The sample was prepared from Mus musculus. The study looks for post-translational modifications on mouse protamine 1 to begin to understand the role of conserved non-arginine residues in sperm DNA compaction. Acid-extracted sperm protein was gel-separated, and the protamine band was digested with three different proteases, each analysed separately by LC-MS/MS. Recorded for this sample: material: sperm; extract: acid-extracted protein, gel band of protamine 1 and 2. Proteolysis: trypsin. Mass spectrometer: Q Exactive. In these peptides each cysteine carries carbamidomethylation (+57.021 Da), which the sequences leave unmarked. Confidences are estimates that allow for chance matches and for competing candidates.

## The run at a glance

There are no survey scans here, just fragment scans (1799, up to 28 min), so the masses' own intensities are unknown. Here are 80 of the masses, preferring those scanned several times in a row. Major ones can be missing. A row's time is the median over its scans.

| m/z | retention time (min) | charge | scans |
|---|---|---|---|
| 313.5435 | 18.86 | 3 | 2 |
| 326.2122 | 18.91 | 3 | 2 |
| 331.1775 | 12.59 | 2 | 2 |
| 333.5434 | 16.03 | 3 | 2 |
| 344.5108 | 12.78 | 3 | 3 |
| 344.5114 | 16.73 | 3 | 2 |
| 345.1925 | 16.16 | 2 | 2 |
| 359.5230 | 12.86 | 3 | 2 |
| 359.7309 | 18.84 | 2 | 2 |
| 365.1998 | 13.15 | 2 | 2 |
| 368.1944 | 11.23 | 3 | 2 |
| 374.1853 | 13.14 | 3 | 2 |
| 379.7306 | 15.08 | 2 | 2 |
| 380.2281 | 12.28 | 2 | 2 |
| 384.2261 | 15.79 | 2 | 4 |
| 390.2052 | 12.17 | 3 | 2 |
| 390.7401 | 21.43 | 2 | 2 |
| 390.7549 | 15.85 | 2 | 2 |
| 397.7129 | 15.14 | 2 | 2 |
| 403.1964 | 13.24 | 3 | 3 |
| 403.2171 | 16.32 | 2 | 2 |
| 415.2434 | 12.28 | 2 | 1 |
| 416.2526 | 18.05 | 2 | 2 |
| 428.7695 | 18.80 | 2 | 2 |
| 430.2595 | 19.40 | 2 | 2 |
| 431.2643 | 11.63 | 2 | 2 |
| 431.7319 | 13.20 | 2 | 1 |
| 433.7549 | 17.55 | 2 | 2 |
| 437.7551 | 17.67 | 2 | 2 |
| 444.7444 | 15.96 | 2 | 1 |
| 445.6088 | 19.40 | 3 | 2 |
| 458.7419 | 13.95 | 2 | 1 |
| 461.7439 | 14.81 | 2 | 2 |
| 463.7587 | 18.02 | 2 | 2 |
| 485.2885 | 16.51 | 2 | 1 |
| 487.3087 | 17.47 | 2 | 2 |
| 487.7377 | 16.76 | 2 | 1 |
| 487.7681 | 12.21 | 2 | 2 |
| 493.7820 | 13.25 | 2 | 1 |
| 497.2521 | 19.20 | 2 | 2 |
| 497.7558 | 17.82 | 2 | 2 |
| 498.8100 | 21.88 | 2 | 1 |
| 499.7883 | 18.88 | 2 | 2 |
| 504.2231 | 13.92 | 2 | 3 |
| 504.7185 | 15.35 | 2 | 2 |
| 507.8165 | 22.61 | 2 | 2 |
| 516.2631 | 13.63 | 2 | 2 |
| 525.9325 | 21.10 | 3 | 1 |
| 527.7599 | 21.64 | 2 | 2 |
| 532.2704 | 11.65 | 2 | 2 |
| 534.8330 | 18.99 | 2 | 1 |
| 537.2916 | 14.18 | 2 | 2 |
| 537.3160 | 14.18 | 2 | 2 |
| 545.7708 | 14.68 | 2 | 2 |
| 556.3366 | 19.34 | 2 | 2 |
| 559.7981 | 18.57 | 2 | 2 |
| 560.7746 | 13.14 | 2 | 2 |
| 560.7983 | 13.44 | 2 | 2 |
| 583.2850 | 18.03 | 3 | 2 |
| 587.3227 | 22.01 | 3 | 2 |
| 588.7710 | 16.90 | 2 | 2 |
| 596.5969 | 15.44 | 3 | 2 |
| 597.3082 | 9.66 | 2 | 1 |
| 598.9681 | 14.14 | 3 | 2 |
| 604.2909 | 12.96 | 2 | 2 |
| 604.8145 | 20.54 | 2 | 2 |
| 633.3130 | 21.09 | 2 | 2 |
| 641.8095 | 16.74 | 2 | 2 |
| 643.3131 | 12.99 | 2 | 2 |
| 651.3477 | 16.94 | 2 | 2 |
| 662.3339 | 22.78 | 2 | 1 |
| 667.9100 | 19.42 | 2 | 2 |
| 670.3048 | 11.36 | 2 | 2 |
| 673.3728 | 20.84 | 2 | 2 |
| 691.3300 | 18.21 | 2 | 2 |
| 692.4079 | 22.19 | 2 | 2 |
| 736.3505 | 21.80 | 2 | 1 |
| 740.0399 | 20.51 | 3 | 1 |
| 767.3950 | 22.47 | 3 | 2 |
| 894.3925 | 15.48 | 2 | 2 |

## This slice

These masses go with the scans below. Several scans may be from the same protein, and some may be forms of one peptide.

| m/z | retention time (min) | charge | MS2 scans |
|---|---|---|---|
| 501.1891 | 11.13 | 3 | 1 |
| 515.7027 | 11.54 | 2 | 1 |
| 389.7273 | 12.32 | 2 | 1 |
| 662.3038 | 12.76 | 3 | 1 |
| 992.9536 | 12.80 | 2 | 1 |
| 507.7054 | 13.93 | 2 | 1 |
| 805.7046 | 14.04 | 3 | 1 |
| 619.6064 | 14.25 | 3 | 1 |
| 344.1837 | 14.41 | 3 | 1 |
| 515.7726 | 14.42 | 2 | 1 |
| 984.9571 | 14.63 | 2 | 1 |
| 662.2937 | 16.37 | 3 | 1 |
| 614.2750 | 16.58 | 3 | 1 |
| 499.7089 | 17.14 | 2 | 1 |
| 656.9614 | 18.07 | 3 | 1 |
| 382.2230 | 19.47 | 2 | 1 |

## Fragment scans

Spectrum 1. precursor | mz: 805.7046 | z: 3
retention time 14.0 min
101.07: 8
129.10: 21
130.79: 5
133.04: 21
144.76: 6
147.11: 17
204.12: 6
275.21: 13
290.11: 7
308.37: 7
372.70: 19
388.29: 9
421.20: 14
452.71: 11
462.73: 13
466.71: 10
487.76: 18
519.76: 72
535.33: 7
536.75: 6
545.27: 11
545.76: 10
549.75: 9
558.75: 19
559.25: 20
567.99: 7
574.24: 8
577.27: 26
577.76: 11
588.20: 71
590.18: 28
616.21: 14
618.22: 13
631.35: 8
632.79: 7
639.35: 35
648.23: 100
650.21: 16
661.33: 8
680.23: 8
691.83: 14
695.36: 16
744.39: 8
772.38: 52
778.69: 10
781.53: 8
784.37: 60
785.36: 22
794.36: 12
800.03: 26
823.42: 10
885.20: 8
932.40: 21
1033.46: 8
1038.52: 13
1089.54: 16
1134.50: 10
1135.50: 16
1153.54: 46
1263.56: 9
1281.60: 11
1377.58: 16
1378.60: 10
Matched peaks:
519.76: y8^2
784.37: p-CH4SO^3
772.38: b7
1153.54: y9
800.03: p-NH3^3
577.27: y9^2
129.10: y1-H2O
133.04: a1
932.40: b8
559.25: b10-NH3^2
558.75: b10-H2O^2
487.76: y8-CH4SO^2
147.11: y1
1377.58: b12
695.36: y5
1089.54: y9-CH4SO
691.83: y11^2
1038.52: y8
275.21: y2
1281.60: y10
545.27: y9-CH4SO^2
823.42: y6
1134.50: b10
466.71: b8^2
388.29: y3
101.07: imm. Q
744.39: a7
1033.46: b9
632.79: y10-NH3^2
535.33: y4
Candidate peptides:
* CLRGEGVCTTQN(+0.98)SQQCM(+15.99)LKK (99%)
From: Acrosomal protein SP-10 (Acrv1, P50289)

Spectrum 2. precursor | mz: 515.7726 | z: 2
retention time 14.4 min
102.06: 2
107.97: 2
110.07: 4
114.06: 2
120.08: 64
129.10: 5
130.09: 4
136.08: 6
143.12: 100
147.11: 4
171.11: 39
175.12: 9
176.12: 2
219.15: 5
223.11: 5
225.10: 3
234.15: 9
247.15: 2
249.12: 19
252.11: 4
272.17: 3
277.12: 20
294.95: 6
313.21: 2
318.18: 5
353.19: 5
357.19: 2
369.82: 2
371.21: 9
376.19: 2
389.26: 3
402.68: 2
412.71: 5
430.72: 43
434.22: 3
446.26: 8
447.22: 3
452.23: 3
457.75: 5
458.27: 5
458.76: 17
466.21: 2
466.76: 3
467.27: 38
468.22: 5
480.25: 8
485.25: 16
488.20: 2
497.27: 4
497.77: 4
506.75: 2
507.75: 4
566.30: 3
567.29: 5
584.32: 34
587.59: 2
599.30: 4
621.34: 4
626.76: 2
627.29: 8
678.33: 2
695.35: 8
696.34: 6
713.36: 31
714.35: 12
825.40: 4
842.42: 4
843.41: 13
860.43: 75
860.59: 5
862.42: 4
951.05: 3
Matched peaks:
143.12: a2
860.43: y7
120.08: imm. F
430.72: y7^2
171.11: b2
584.32: y5
713.36: y6
277.12: int(FE)
249.12: int(FE-CO)
485.25: y4
843.41: y7-NH3
371.21: y3
234.15: y2
695.35: y6-H2O
480.25: y8^2
696.34: y6-NH3
318.18: b3
219.15: int(VF-CO)
129.10: y1-H2O
353.19: y3-H2O
567.29: y5-NH3
468.22: y4-NH3
842.42: y7-H2O
110.07: imm. H
252.11: int(NH)
130.09: y1-NH3
147.11: y1
225.10: int(HS)
566.30: y5-H2O
447.22: b4
102.06: imm. E
376.19: int(VFE)
357.19: y6^2
247.15: int(VF)
Candidate peptides:
* AVFEVNHSK (99%)
From: Succinyl-CoA:3-ketoacid coenzyme A transferase 2A, mitochondrial (Oxct2a, Q9JJN4) (or a close relative)

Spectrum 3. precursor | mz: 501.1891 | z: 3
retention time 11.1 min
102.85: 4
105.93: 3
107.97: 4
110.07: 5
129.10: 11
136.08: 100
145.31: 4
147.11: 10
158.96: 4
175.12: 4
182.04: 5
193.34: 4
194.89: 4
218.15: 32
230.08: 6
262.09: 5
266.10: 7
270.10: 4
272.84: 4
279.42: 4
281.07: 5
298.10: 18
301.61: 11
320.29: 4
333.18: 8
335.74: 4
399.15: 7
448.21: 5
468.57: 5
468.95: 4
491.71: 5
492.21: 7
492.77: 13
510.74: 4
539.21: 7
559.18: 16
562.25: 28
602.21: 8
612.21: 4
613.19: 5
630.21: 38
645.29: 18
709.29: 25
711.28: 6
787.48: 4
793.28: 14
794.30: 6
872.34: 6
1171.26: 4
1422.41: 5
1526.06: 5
Matched peaks:
136.08: imm. Y
630.21: b5
218.15: y2
562.25: y5
709.29: y6
298.10: b2
645.29: y6-CH4SO
559.18: b4
793.28: b6
129.10: y1-H2O
147.11: y1
333.18: y3
602.21: a5
399.15: b3
872.34: y7
262.09: int(TC)
110.07: imm. H
270.10: a2
Candidate peptides:
* CHTCAYM(+15.99)NDDAK (99%)
From: Acrosomal protein SP-10 (Acrv1, P50289)

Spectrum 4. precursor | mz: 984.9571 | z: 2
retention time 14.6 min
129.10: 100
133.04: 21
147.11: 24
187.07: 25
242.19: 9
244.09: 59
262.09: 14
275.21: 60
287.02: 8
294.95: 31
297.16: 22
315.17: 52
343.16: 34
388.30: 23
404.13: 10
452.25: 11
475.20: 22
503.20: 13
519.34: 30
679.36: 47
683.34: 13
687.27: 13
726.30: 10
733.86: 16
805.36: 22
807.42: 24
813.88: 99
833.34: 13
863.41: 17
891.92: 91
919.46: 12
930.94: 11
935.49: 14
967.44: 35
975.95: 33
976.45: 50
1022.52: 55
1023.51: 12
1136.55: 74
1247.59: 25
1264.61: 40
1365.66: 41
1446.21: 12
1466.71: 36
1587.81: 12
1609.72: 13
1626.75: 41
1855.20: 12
Against scan 1, the neutral mass is about 446.19 Da lighter. Recurring here: that scan's y1, y2 and y3.
Matched peaks:
129.10: y1-H2O
813.88: y13^2
891.92: y15^2
1136.55: y9
275.21: y2
244.09: b3
1022.52: y8
315.17: a4
976.45: p-NH3^2
679.36: y5
1626.75: y13
1365.66: y11
1264.61: y10
1466.71: y12
343.16: b4
975.95: p-H2O^2
519.34: y4
187.07: b2
1247.59: y10-NH3
807.42: y6
147.11: y1
388.30: y3
475.20: a5
805.36: y13-NH3^2
133.04: imm. C(cam)
863.41: y14^2
733.86: y12^2
262.09: int(CT)
935.49: y7
503.20: b5
1609.72: y13-NH3
833.34: b8
683.34: y11^2
687.27: b7-H2O
242.19: int(LK)
Candidate peptides:
* GEGVCTTQNSQQCMLKK (99%)
From: Acrosomal protein SP-10 (Acrv1, P50289)

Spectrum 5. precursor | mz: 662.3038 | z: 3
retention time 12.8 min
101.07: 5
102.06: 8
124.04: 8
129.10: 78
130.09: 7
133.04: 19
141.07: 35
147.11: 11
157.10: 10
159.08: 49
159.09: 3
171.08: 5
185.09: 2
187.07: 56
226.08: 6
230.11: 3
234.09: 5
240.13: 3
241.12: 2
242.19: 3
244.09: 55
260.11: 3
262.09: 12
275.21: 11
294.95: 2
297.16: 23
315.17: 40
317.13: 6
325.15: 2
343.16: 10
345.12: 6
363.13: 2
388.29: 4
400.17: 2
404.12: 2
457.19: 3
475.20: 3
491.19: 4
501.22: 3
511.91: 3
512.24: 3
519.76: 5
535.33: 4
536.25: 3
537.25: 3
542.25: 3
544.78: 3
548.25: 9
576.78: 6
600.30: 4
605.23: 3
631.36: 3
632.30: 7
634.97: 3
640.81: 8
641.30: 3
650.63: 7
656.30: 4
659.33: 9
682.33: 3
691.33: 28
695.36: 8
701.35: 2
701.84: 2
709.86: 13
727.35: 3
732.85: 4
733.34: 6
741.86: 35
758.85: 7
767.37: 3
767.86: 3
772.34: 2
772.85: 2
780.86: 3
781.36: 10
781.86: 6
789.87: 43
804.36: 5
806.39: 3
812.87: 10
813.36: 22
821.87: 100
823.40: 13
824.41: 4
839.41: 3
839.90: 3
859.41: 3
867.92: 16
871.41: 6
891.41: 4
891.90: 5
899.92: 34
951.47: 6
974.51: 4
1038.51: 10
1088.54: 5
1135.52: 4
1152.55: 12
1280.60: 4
Compared with scan 4, this peptide measures about 15.99 Da heavier. Recurring here: that scan's b2, b3, b4, y1, y2 and y3. Moved by the same mass: scan 4's y4 to 535.33, y5 to 695.36, y7 to 951.47, y8 to 1038.51, y9 to 1152.55.
Matched peaks:
821.87: y13^2
129.10: y1-H2O
187.07: b2
244.09: b3
159.08: a2
789.87: y13-CH4SO^2
315.17: a4
741.86: y12^2
899.92: y15^2
691.33: y11^2
813.36: y13-NH3^2
133.04: imm. C(cam)
867.92: y15-CH4SO^2
709.86: y12-CH4SO^2
1152.55: y9
262.09: int(CT)
147.11: y1
275.21: y2
343.16: b4
1038.51: y8
157.10: int(GV)
812.87: y13-H2O^2
659.33: y11-CH4SO^2
102.06: imm. E
640.81: y10^2
695.36: y5
632.30: y10-NH3^2
130.09: y1-NH3
733.34: y12-NH3^2
871.41: y14^2
226.08: b3-H2O
576.78: y9^2
951.47: y7
317.13: int(GVC)
345.12: int(CTT-H2O)
234.09: int(CT-CO)
891.90: y15-NH3^2+i
101.07: imm. Q
519.76: y8^2
388.29: y3
732.85: y12-H2O^2
656.30: p-H2O^3
1135.52: y9-NH3
974.51: y8-CH4SO
891.41: y15-NH3^2
491.19: int(CTTQ)
1280.60: y10
535.33: y4
631.36: y5-CH4SO
806.39: y6-NH3
230.11: int(TQ)
682.33: y11-H2O^2
260.11: int(VC)
839.41: y14-CH4SO^2
544.78: y9-CH4SO^2
242.19: int(LK)
325.15: b4-H2O
363.13: int(CTT)
Candidate peptides:
* GEGVCTTQNSQQCM(+15.99)LKK (99%)
From: Acrosomal protein SP-10 (Acrv1, P50289)

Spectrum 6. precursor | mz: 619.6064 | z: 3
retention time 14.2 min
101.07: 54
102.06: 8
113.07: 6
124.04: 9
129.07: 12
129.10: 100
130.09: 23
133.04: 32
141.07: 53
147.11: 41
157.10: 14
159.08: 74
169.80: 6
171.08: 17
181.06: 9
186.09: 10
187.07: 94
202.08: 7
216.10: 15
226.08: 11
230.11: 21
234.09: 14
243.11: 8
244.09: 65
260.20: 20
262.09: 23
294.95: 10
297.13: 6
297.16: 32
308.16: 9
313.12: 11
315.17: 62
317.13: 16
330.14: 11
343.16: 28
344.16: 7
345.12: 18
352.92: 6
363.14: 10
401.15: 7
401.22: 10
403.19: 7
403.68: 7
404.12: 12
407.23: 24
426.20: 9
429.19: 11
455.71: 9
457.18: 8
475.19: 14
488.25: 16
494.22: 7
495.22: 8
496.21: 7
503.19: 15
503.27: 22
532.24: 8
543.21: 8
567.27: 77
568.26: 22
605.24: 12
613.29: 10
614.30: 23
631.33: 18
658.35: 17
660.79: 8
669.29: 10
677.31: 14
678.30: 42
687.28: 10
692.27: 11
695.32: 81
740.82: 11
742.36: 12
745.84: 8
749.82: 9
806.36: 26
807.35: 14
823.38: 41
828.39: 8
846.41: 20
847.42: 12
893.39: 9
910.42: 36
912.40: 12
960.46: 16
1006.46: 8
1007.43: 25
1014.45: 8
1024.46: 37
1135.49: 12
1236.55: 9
Relative to scan 5, the neutral mass is about 128.09 Da lighter. The peaks in common include scan 5's b2, b3, b4 and y1. Shifted by that mass: that scan's y3 to 260.20 (y2 here), y4 to 407.23 (y3 here), y5 to 567.27 (y4 here), y7 to 823.38 (y6 here), y8 to 910.42 (y7 here).
Matched peaks:
129.10: y1-H2O
187.07: b2
695.32: y5
567.27: y4
159.08: a2
244.09: b3
315.17: a4
101.07: imm. Q
678.30: y5-NH3
823.38: y6
147.11: y1
1024.46: y8
910.42: y7
133.04: imm. C(cam)
343.16: b4
806.36: y6-NH3
1007.43: y8-NH3
407.23: y3
262.09: int(CT)
130.09: y1-NH3
503.27: y4-CH4SO
230.11: int(TQ)
260.20: y2
345.12: int(CTT-H2O)
631.33: y5-CH4SO
317.13: int(GVC)
960.46: y8-CH4SO
503.19: b5
216.10: a3
234.09: int(CT-CO)
157.10: int(GV)
475.19: a5
807.35: y13^2
1135.49: y9-NH3
226.08: b3-H2O
330.14: int(QNS)
363.14: int(CTT)
687.28: b7-H2O
669.29: y11-NH3^2
455.71: y7^2
1236.55: y10-NH3
893.39: y7-NH3
243.11: int(QN)
1006.46: y8-H2O
102.06: imm. E
202.08: int(NS)
344.16: int(TQN)
403.68: y6-NH3^2
Candidate peptides:
* GEGVCTTQNSQQCM(+15.99)LK (99%)
From: Acrosomal protein SP-10 (Acrv1, P50289)

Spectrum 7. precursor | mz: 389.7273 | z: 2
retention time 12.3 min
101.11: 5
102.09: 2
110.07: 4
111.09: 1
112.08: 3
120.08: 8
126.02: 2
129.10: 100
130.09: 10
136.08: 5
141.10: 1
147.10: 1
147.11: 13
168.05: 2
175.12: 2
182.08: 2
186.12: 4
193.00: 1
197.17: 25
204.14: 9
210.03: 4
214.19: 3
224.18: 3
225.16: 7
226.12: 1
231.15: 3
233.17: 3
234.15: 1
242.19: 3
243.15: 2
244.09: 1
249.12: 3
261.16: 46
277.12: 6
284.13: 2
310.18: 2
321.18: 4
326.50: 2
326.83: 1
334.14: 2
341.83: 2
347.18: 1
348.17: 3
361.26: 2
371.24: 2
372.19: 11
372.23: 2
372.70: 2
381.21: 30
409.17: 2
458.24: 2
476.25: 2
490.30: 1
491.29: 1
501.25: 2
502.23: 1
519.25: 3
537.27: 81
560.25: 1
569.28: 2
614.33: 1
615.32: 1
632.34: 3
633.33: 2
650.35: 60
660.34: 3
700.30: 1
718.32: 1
Matched peaks:
129.10: y1-H2O
537.27: y5
650.35: y6
261.16: y3
381.21: p-NH3^2
147.11: y1
372.19: y4-H2O
130.09: y1-NH3
204.14: y2
120.08: imm. F
225.16: b2-NH3
277.12: int(FE)
101.11: a1
186.12: y2-H2O
242.19: b2
224.18: b2-H2O
632.34: b6
214.19: a2
519.25: y5-H2O
249.12: int(FE-CO)
334.14: int(FEG)
243.15: y3-H2O
361.26: a3
371.24: b3-H2O
633.33: y6-NH3
372.23: b3-NH3
615.32: b6-NH3
614.33: b6-H2O
244.09: int(EGG)
Candidate peptides:
* KIFEGGK (98%)
From: Acrosomal protein SP-10 (Acrv1, P50289) (or a close relative)

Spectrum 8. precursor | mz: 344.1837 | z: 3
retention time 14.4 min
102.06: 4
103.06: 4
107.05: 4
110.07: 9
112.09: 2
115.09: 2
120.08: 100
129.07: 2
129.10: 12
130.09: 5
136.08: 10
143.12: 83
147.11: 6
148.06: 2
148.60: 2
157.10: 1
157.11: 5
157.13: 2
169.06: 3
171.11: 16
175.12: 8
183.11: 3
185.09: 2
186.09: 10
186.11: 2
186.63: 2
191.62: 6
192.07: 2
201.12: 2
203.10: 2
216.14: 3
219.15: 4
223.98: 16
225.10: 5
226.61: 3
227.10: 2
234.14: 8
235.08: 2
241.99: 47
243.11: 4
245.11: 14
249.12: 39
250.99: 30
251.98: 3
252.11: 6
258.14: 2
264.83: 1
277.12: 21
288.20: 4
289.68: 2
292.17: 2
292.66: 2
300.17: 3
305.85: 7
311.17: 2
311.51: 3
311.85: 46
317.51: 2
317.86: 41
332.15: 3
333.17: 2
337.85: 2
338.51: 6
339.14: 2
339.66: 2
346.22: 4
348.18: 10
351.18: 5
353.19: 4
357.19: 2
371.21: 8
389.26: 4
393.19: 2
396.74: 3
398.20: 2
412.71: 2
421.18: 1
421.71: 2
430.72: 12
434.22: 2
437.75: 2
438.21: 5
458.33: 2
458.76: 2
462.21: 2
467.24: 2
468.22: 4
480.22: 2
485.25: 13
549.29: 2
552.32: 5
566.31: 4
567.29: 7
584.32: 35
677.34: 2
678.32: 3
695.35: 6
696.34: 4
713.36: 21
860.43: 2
The same neutral mass as scan 2, at another charge and at about the same time. The peaks in common include scan 2's y2, y3, y4, y5, y6, y6^2, y7 and y7^2.
Matched peaks:
120.08: imm. F
143.12: a2
249.12: int(FE-CO)
584.32: y5
713.36: y6
277.12: int(FE)
171.11: b2
485.25: y4
430.72: y7^2
129.10: y1-H2O
348.18: y6-H2O^2
110.07: imm. H
371.21: y3
234.14: y2
567.29: y5-NH3
695.35: y6-H2O
338.51: p-NH3^3
147.11: y1
252.11: int(NH)
438.21: int(VNHS)
351.18: int(VNH)
130.09: y1-NH3
225.10: int(HS)
468.22: y4-NH3
696.34: y6-NH3
353.19: y3-H2O
102.06: imm. E
566.31: y5-H2O
300.17: b3-H2O
216.14: y2-H2O
860.43: y7
292.66: y5^2
357.19: y6^2
467.24: y4-H2O
186.11: y3^2
421.71: y7-H2O^2
480.22: int(EVNH)
339.14: int(NHS)
Candidate peptides:
* AVFEVNHSK (99%)
From: Succinyl-CoA:3-ketoacid coenzyme A transferase 2A, mitochondrial (Oxct2a, Q9JJN4) (or a close relative)

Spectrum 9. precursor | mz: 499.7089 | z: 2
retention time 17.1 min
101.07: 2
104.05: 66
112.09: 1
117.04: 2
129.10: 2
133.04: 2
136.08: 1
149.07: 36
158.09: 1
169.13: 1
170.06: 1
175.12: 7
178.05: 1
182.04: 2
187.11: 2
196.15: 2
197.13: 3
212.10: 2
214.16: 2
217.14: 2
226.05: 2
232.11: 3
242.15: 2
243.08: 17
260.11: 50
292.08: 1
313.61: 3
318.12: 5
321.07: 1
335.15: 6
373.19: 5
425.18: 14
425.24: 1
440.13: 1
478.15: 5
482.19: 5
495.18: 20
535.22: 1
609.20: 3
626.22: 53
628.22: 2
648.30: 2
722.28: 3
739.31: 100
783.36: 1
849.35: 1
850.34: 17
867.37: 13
Matched peaks:
739.31: y5
104.05: imm. M
626.22: y4
260.11: b2
495.18: y3
850.34: y6-NH3
243.08: b2-NH3
867.37: y6
175.12: y1
335.15: y2
478.15: y3-NH3
373.19: b3
318.12: y2-NH3
722.28: y5-NH3
313.61: y4^2
232.11: a2
609.20: y4-NH3
214.16: int(QI-CO)
242.15: int(QI)
133.04: imm. C(cam)
101.07: imm. Q
292.08: int(MC)
158.09: y1-NH3
321.07: int(CC)
112.09: imm. R-NH3
Candidate peptides:
* MQIMCCR (99%)
From: Acrosomal protein SP-10 (Acrv1, P50289)

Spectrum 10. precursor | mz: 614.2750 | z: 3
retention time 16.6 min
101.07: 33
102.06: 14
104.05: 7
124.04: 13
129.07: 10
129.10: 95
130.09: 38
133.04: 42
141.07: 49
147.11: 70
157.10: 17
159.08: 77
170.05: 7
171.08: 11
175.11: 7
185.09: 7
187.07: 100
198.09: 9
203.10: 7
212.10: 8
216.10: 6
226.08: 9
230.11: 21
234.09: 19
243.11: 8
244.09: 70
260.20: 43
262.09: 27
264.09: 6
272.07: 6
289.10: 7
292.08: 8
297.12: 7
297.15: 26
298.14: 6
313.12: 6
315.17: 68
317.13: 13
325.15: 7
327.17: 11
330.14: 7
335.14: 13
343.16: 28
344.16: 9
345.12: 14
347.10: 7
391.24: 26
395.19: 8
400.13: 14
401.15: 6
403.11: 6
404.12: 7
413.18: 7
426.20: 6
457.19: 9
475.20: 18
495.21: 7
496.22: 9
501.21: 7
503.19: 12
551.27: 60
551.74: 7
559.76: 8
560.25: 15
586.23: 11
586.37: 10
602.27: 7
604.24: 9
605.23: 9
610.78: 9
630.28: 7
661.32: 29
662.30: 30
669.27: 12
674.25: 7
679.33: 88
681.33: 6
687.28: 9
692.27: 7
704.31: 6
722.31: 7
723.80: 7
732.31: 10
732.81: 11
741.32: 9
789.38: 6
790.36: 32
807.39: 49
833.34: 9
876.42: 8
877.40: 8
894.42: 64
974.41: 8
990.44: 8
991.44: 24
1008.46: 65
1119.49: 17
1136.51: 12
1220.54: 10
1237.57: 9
Relative to scan 6, the neutral mass is about 15.99 Da lighter. Recurring here: scan 6's b2, b3, b4, b5, y1 and y2. Moved by the same mass: that scan's y3 to 391.24, y4 to 551.27, y5 to 679.33, y6 to 807.39, y7 to 894.42.
Matched peaks:
187.07: b2
129.10: y1-H2O
679.33: y5
159.08: a2
147.11: y1
244.09: b3
315.17: a4
1008.46: y8
894.42: y7
551.27: y4
807.39: y6
260.20: y2
133.04: imm. C(cam)
130.09: y1-NH3
101.07: imm. Q
790.36: y6-NH3
662.30: y5-NH3
343.16: b4
262.09: int(CT)
391.24: y3
991.44: y8-NH3
230.11: int(TQ)
234.09: int(CT-CO)
475.20: a5
1119.49: y9-NH3
157.10: int(GV)
560.25: y9-NH3^2
102.06: imm. E
317.13: int(GVC)
503.19: b5
1136.51: y9
586.23: b6-H2O
1220.54: y10-NH3
741.32: y12-NH3^2
1237.57: y10
687.28: b7-H2O
610.78: y10-NH3^2
226.08: b3-H2O
604.24: b6
833.34: b8
877.40: y7-NH3
212.10: int(TQ-H2O)
292.08: int(CM)
559.76: y9-H2O^2
243.11: int(QN)
990.44: y8-H2O
330.14: int(QNS)
203.10: int(TT)
175.11: int(TT-CO)
104.05: imm. M
289.10: int(QC)
325.15: b4-H2O
185.09: int(TT-H2O)
264.09: int(CM-CO)
216.10: a3
Candidate peptides:
* GEGVCTTQNSQQCMLK (99%)
From: Acrosomal protein SP-10 (Acrv1, P50289)

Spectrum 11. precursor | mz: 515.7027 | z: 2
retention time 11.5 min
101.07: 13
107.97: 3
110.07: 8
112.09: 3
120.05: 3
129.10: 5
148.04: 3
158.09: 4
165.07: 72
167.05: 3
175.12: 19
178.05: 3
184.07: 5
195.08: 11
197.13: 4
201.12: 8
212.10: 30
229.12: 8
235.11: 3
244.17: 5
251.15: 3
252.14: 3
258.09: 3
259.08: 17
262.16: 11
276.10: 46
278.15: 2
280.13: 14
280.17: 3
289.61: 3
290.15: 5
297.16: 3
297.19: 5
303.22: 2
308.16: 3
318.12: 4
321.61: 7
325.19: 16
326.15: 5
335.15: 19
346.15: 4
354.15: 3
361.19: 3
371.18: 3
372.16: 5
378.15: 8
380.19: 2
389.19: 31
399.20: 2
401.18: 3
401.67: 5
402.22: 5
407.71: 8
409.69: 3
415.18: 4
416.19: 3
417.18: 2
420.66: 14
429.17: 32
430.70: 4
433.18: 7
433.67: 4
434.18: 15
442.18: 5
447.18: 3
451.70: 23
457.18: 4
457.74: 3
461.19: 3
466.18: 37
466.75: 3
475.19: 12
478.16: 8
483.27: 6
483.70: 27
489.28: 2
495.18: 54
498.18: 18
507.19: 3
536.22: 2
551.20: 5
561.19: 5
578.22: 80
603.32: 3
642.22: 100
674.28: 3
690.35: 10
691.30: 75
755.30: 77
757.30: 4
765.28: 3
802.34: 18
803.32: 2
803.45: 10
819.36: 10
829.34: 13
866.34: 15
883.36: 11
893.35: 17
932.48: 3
Against scan 9, this peptide measures about 31.99 Da heavier. The peaks in common include that scan's y1, y2 and y3.
Matched peaks:
642.22: y4
578.22: y4-CH4SO
755.30: y5
691.30: y5-CH4SO
495.18: y3
276.10: b2
389.19: b3
212.10: b2-CH4SO
483.70: p-CH4SO^2
335.15: y2
175.12: y1
259.08: b2-NH3
325.19: b3-CH4SO
866.34: y6-NH3
101.07: imm. Q
883.36: y6
819.36: y6-CH4SO
478.16: y3-NH3
378.15: y5^2
321.61: y4^2
372.16: b3-NH3
442.18: y6^2
433.67: y6-NH3^2
318.12: y2-NH3
346.15: y5-CH4SO^2
158.09: y1-NH3
258.09: b2-H2O
289.61: y4-CH4SO^2
371.18: b3-H2O
507.19: p-NH3^2
120.05: a1
112.09: imm. R-NH3
361.19: a3
536.22: b4
Candidate peptides:
* M(+15.99)QIM(+15.99)CCR (99%)
From: Acrosomal protein SP-10 (Acrv1, P50289)

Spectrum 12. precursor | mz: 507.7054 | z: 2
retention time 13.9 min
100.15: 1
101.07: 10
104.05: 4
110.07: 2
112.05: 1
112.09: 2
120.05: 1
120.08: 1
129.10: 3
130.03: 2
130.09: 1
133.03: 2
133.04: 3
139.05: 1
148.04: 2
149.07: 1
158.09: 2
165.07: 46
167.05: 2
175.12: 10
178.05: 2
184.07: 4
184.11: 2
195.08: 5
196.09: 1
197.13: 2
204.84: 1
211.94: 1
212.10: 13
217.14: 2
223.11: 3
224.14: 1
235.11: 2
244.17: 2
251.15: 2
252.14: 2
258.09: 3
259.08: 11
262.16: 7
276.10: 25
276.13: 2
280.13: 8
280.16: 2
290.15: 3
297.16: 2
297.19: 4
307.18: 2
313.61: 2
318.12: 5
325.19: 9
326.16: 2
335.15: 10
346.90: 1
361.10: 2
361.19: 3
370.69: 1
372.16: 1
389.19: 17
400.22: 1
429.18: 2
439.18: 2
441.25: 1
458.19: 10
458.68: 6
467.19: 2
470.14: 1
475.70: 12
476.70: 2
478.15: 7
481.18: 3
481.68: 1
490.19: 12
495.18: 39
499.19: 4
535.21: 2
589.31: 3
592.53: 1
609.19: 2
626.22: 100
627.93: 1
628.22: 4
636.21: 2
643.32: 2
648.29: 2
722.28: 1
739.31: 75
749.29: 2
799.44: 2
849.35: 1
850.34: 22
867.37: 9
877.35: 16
Relative to scan 11, this peptide measures about 15.99 Da lighter. Recurring here: that scan's b2, b3, y1 and y3. Shifted by that mass, divided by the ion's charge: that scan's y4 to 626.22, y4^2 to 313.61, y5 to 739.31, y6 to 867.37.
Matched peaks:
626.22: y4
739.31: y5
495.18: y3
276.10: b2
850.34: y6-NH3
389.19: b3
212.10: b2-CH4SO
475.70: p-CH4SO^2
259.08: b2-NH3
175.12: y1
101.07: imm. Q
867.37: y6
325.19: b3-CH4SO
478.15: y3-NH3
104.05: imm. M
499.19: p-NH3^2
258.09: b2-H2O
133.04: imm. C(cam)
361.19: a3
609.19: y4-NH3
313.61: y4^2
158.09: y1-NH3
112.09: imm. R-NH3
372.16: b3-NH3
120.05: a1
722.28: y5-NH3
Candidate peptides:
* M(+15.99)QIMCCR (99%)
From: Acrosomal protein SP-10 (Acrv1, P50289)

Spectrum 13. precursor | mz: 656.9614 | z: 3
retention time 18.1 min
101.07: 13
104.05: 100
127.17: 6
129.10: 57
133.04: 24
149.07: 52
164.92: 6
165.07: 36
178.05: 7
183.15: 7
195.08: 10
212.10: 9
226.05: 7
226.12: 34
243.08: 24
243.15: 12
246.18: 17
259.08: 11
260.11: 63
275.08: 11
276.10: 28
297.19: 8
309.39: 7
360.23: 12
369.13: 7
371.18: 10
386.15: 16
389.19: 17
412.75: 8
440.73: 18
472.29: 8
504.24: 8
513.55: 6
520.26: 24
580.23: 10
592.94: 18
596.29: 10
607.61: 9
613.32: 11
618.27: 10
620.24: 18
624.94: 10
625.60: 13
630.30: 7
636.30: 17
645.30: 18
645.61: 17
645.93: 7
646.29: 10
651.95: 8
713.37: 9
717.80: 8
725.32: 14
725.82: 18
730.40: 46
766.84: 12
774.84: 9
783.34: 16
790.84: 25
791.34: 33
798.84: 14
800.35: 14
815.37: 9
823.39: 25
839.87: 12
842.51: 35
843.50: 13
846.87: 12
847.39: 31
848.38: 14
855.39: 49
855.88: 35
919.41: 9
Compared with scan 11, this peptide measures about 938.47 Da heavier. The peaks in common include that scan's b2 and b3. Moved by the same mass, divided by the ion's charge: that scan's y4^2 to 790.84 (y12^2 here), y5^2 to 847.39 (y13^2 here).
Matched peaks:
104.05: imm. M
730.40: y6
791.34: y12^2+i
847.39: y13^2
276.10: b2
790.84: y12^2
133.04: imm. C(cam)
520.26: y4
620.24: b9^2
645.30: y10^2
725.82: b11^2+i
246.18: y2
389.19: b3
636.30: y10-H2O^2
725.32: b11^2
101.07: imm. Q
360.23: y3
613.32: int(PLCNK)
259.08: b2-NH3
371.18: b3-H2O
713.37: y6-NH3
212.10: b2-CH4SO
Candidate peptides:
* M(+15.99)QIMCCRNEPLCNKV (50%)
* MQIM(+15.99)CCRNEPLCNKV (50%)
From: Acrosomal protein SP-10 (Acrv1, P50289)

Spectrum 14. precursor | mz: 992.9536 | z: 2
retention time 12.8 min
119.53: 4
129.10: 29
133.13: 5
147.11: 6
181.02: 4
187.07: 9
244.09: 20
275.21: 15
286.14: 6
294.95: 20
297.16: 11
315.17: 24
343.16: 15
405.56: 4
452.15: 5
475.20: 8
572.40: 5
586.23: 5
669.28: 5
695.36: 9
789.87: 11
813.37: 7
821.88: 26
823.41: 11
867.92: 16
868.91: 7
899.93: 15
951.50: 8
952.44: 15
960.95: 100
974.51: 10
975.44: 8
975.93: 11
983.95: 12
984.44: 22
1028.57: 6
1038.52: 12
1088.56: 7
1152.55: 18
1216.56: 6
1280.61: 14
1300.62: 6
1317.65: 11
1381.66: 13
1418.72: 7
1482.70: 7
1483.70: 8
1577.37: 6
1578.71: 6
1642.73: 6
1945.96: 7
Same neutral mass as scan 5, at another charge and at about the same time. Recurring here: that scan's y1, y2, y5, y8, y9, y10, y13^2 and y15^2.
Matched peaks:
960.95: p-CH4SO^2
129.10: y1-H2O
821.88: y13^2
315.17: a4
984.44: p-NH3^2
244.09: b3
1152.55: y9
867.92: y15-CH4SO^2
275.21: y2
343.16: b4
899.93: y15^2
1280.61: y10
1381.66: y11
983.95: p-H2O^2
1038.52: y8
823.41: y6
789.87: y13-CH4SO^2
974.51: y8-CH4SO
187.07: b2
695.36: y5
1483.70: y12+i
1482.70: y12
1088.56: y9-CH4SO
1418.72: y12-CH4SO
813.37: y13-NH3^2
1642.73: y13
147.11: y1
286.14: int(EGV)
586.23: b6-H2O
Candidate peptides:
* GEGVCTTQNSQQCM(+15.99)LKK (99%)
From: Acrosomal protein SP-10 (Acrv1, P50289)

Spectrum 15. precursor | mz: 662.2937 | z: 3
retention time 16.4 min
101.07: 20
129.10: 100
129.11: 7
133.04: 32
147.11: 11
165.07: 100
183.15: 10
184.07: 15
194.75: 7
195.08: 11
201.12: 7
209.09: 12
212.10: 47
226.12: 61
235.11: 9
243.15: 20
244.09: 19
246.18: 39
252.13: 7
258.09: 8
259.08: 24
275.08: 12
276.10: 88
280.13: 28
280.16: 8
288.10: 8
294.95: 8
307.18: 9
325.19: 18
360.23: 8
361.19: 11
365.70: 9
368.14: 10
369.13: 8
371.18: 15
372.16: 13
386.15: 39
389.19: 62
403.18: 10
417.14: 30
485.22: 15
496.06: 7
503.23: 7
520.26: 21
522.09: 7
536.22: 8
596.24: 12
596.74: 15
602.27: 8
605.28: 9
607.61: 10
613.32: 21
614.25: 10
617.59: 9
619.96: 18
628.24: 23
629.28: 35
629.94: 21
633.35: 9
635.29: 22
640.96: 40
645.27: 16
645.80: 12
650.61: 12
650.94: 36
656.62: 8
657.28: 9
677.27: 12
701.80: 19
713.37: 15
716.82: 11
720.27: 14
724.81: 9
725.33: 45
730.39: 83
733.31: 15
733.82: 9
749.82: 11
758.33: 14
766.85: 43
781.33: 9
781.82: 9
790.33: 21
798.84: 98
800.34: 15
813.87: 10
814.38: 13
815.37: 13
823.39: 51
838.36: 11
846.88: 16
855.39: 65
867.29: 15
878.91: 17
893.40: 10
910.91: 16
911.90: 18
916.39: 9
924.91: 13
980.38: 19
Against scan 11, this peptide measures about 954.47 Da heavier. Shared peaks include that scan's b2, b3 and b4. Moved by the same mass, divided by the ion's charge: that scan's y4^2 to 798.84 (y12^2 here), y5^2 to 855.39 (y13^2 here).
Matched peaks:
798.84: y12^2
276.10: b2
730.39: y6
855.39: y13^2
389.19: b3
823.39: y13-CH4SO^2
212.10: b2-CH4SO
725.33: y11^2
766.85: y12-CH4SO^2
640.96: p-CH4SO^3
246.18: y2
133.04: imm. C(cam)
259.08: b2-NH3
628.24: b9^2
790.33: y12-NH3^2
520.26: y4
613.32: int(PLCNK)
101.07: imm. Q
325.19: b3-CH4SO
910.91: y14-NH3^2
846.88: y13-NH3^2
485.22: int(PLCN)
733.31: b11^2
713.37: y6-NH3
371.18: b3-H2O
372.16: b3-NH3
361.19: a3
716.82: y11-NH3^2
403.18: int(CNK)
365.70: y6^2
536.22: b4
360.23: y3
258.09: b2-H2O
656.62: p-NH3^3
503.23: y4-NH3
Candidate peptides:
* M(+15.99)QIM(+15.99)CCRNEPLCNKV (99%)
From: Acrosomal protein SP-10 (Acrv1, P50289)

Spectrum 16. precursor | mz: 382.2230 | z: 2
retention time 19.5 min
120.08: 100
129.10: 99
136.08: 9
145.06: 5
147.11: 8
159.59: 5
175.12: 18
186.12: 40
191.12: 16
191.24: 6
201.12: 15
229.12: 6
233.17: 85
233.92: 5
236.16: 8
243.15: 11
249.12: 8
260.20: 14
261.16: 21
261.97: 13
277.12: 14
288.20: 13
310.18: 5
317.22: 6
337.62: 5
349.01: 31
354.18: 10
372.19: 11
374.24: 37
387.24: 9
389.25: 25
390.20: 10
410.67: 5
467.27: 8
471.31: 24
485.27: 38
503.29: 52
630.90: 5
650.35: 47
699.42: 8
Matched peaks:
120.08: imm. F
233.17: a2
503.29: y5
650.35: y6
186.12: int(GK)
485.27: y5-H2O
374.24: y4
261.16: b2
260.20: y2
277.12: int(FE)
372.19: b3-H2O
243.15: b2-H2O
390.20: b3
249.12: int(FE-CO)
317.22: y3
Candidate peptides:
* IFEGGKL (99%)
From: Acrosomal protein SP-10 (Acrv1, P50289)

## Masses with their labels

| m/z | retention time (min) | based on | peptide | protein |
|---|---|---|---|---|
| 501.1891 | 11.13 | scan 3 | CHTCAYM(+15.99)NDDAK | Acrv1 |
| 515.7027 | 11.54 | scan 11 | M(+15.99)QIM(+15.99)CCR | Acrv1 |
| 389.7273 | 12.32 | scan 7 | KIFEGGK | Acrv1 (or a close relative) |
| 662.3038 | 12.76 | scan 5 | GEGVCTTQNSQQCM(+15.99)LKK | Acrv1 |
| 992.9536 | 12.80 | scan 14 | GEGVCTTQNSQQCM(+15.99)LKK | Acrv1 |
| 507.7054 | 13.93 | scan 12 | M(+15.99)QIMCCR | Acrv1 |
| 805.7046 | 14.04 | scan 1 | CLRGEGVCTTQN(+0.98)SQQCM(+15.99)LKK | Acrv1 |
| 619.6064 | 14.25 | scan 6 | GEGVCTTQNSQQCM(+15.99)LK | Acrv1 |
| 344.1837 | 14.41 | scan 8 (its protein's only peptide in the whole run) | AVFEVNHSK | Oxct2a (or a close relative) (rests on one peptide) |
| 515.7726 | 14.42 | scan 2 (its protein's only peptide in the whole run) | AVFEVNHSK | Oxct2a (or a close relative) (rests on one peptide) |
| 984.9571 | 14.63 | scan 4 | GEGVCTTQNSQQCMLKK | Acrv1 |
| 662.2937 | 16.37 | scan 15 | M(+15.99)QIM(+15.99)CCRNEPLCNKV | Acrv1 |
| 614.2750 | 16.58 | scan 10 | GEGVCTTQNSQQCMLK | Acrv1 |
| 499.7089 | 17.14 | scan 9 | MQIMCCR | Acrv1 |
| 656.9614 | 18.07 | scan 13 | M(+15.99)QIMCCRNEPLCNKV (site uncertain) | Acrv1 |
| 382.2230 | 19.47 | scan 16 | IFEGGKL | Acrv1 |

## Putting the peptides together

- Scans 1, 3, 4, 5, 6, 7, 9, 10, 11, 12, 13, 14, 15 and 16: 8 peptides of Acrosomal protein SP-10 (Acrv1, P50289). These scans cover residues 186-224 and 247-261 of its 261 residues. 1 of the peptides could also come from a close relative.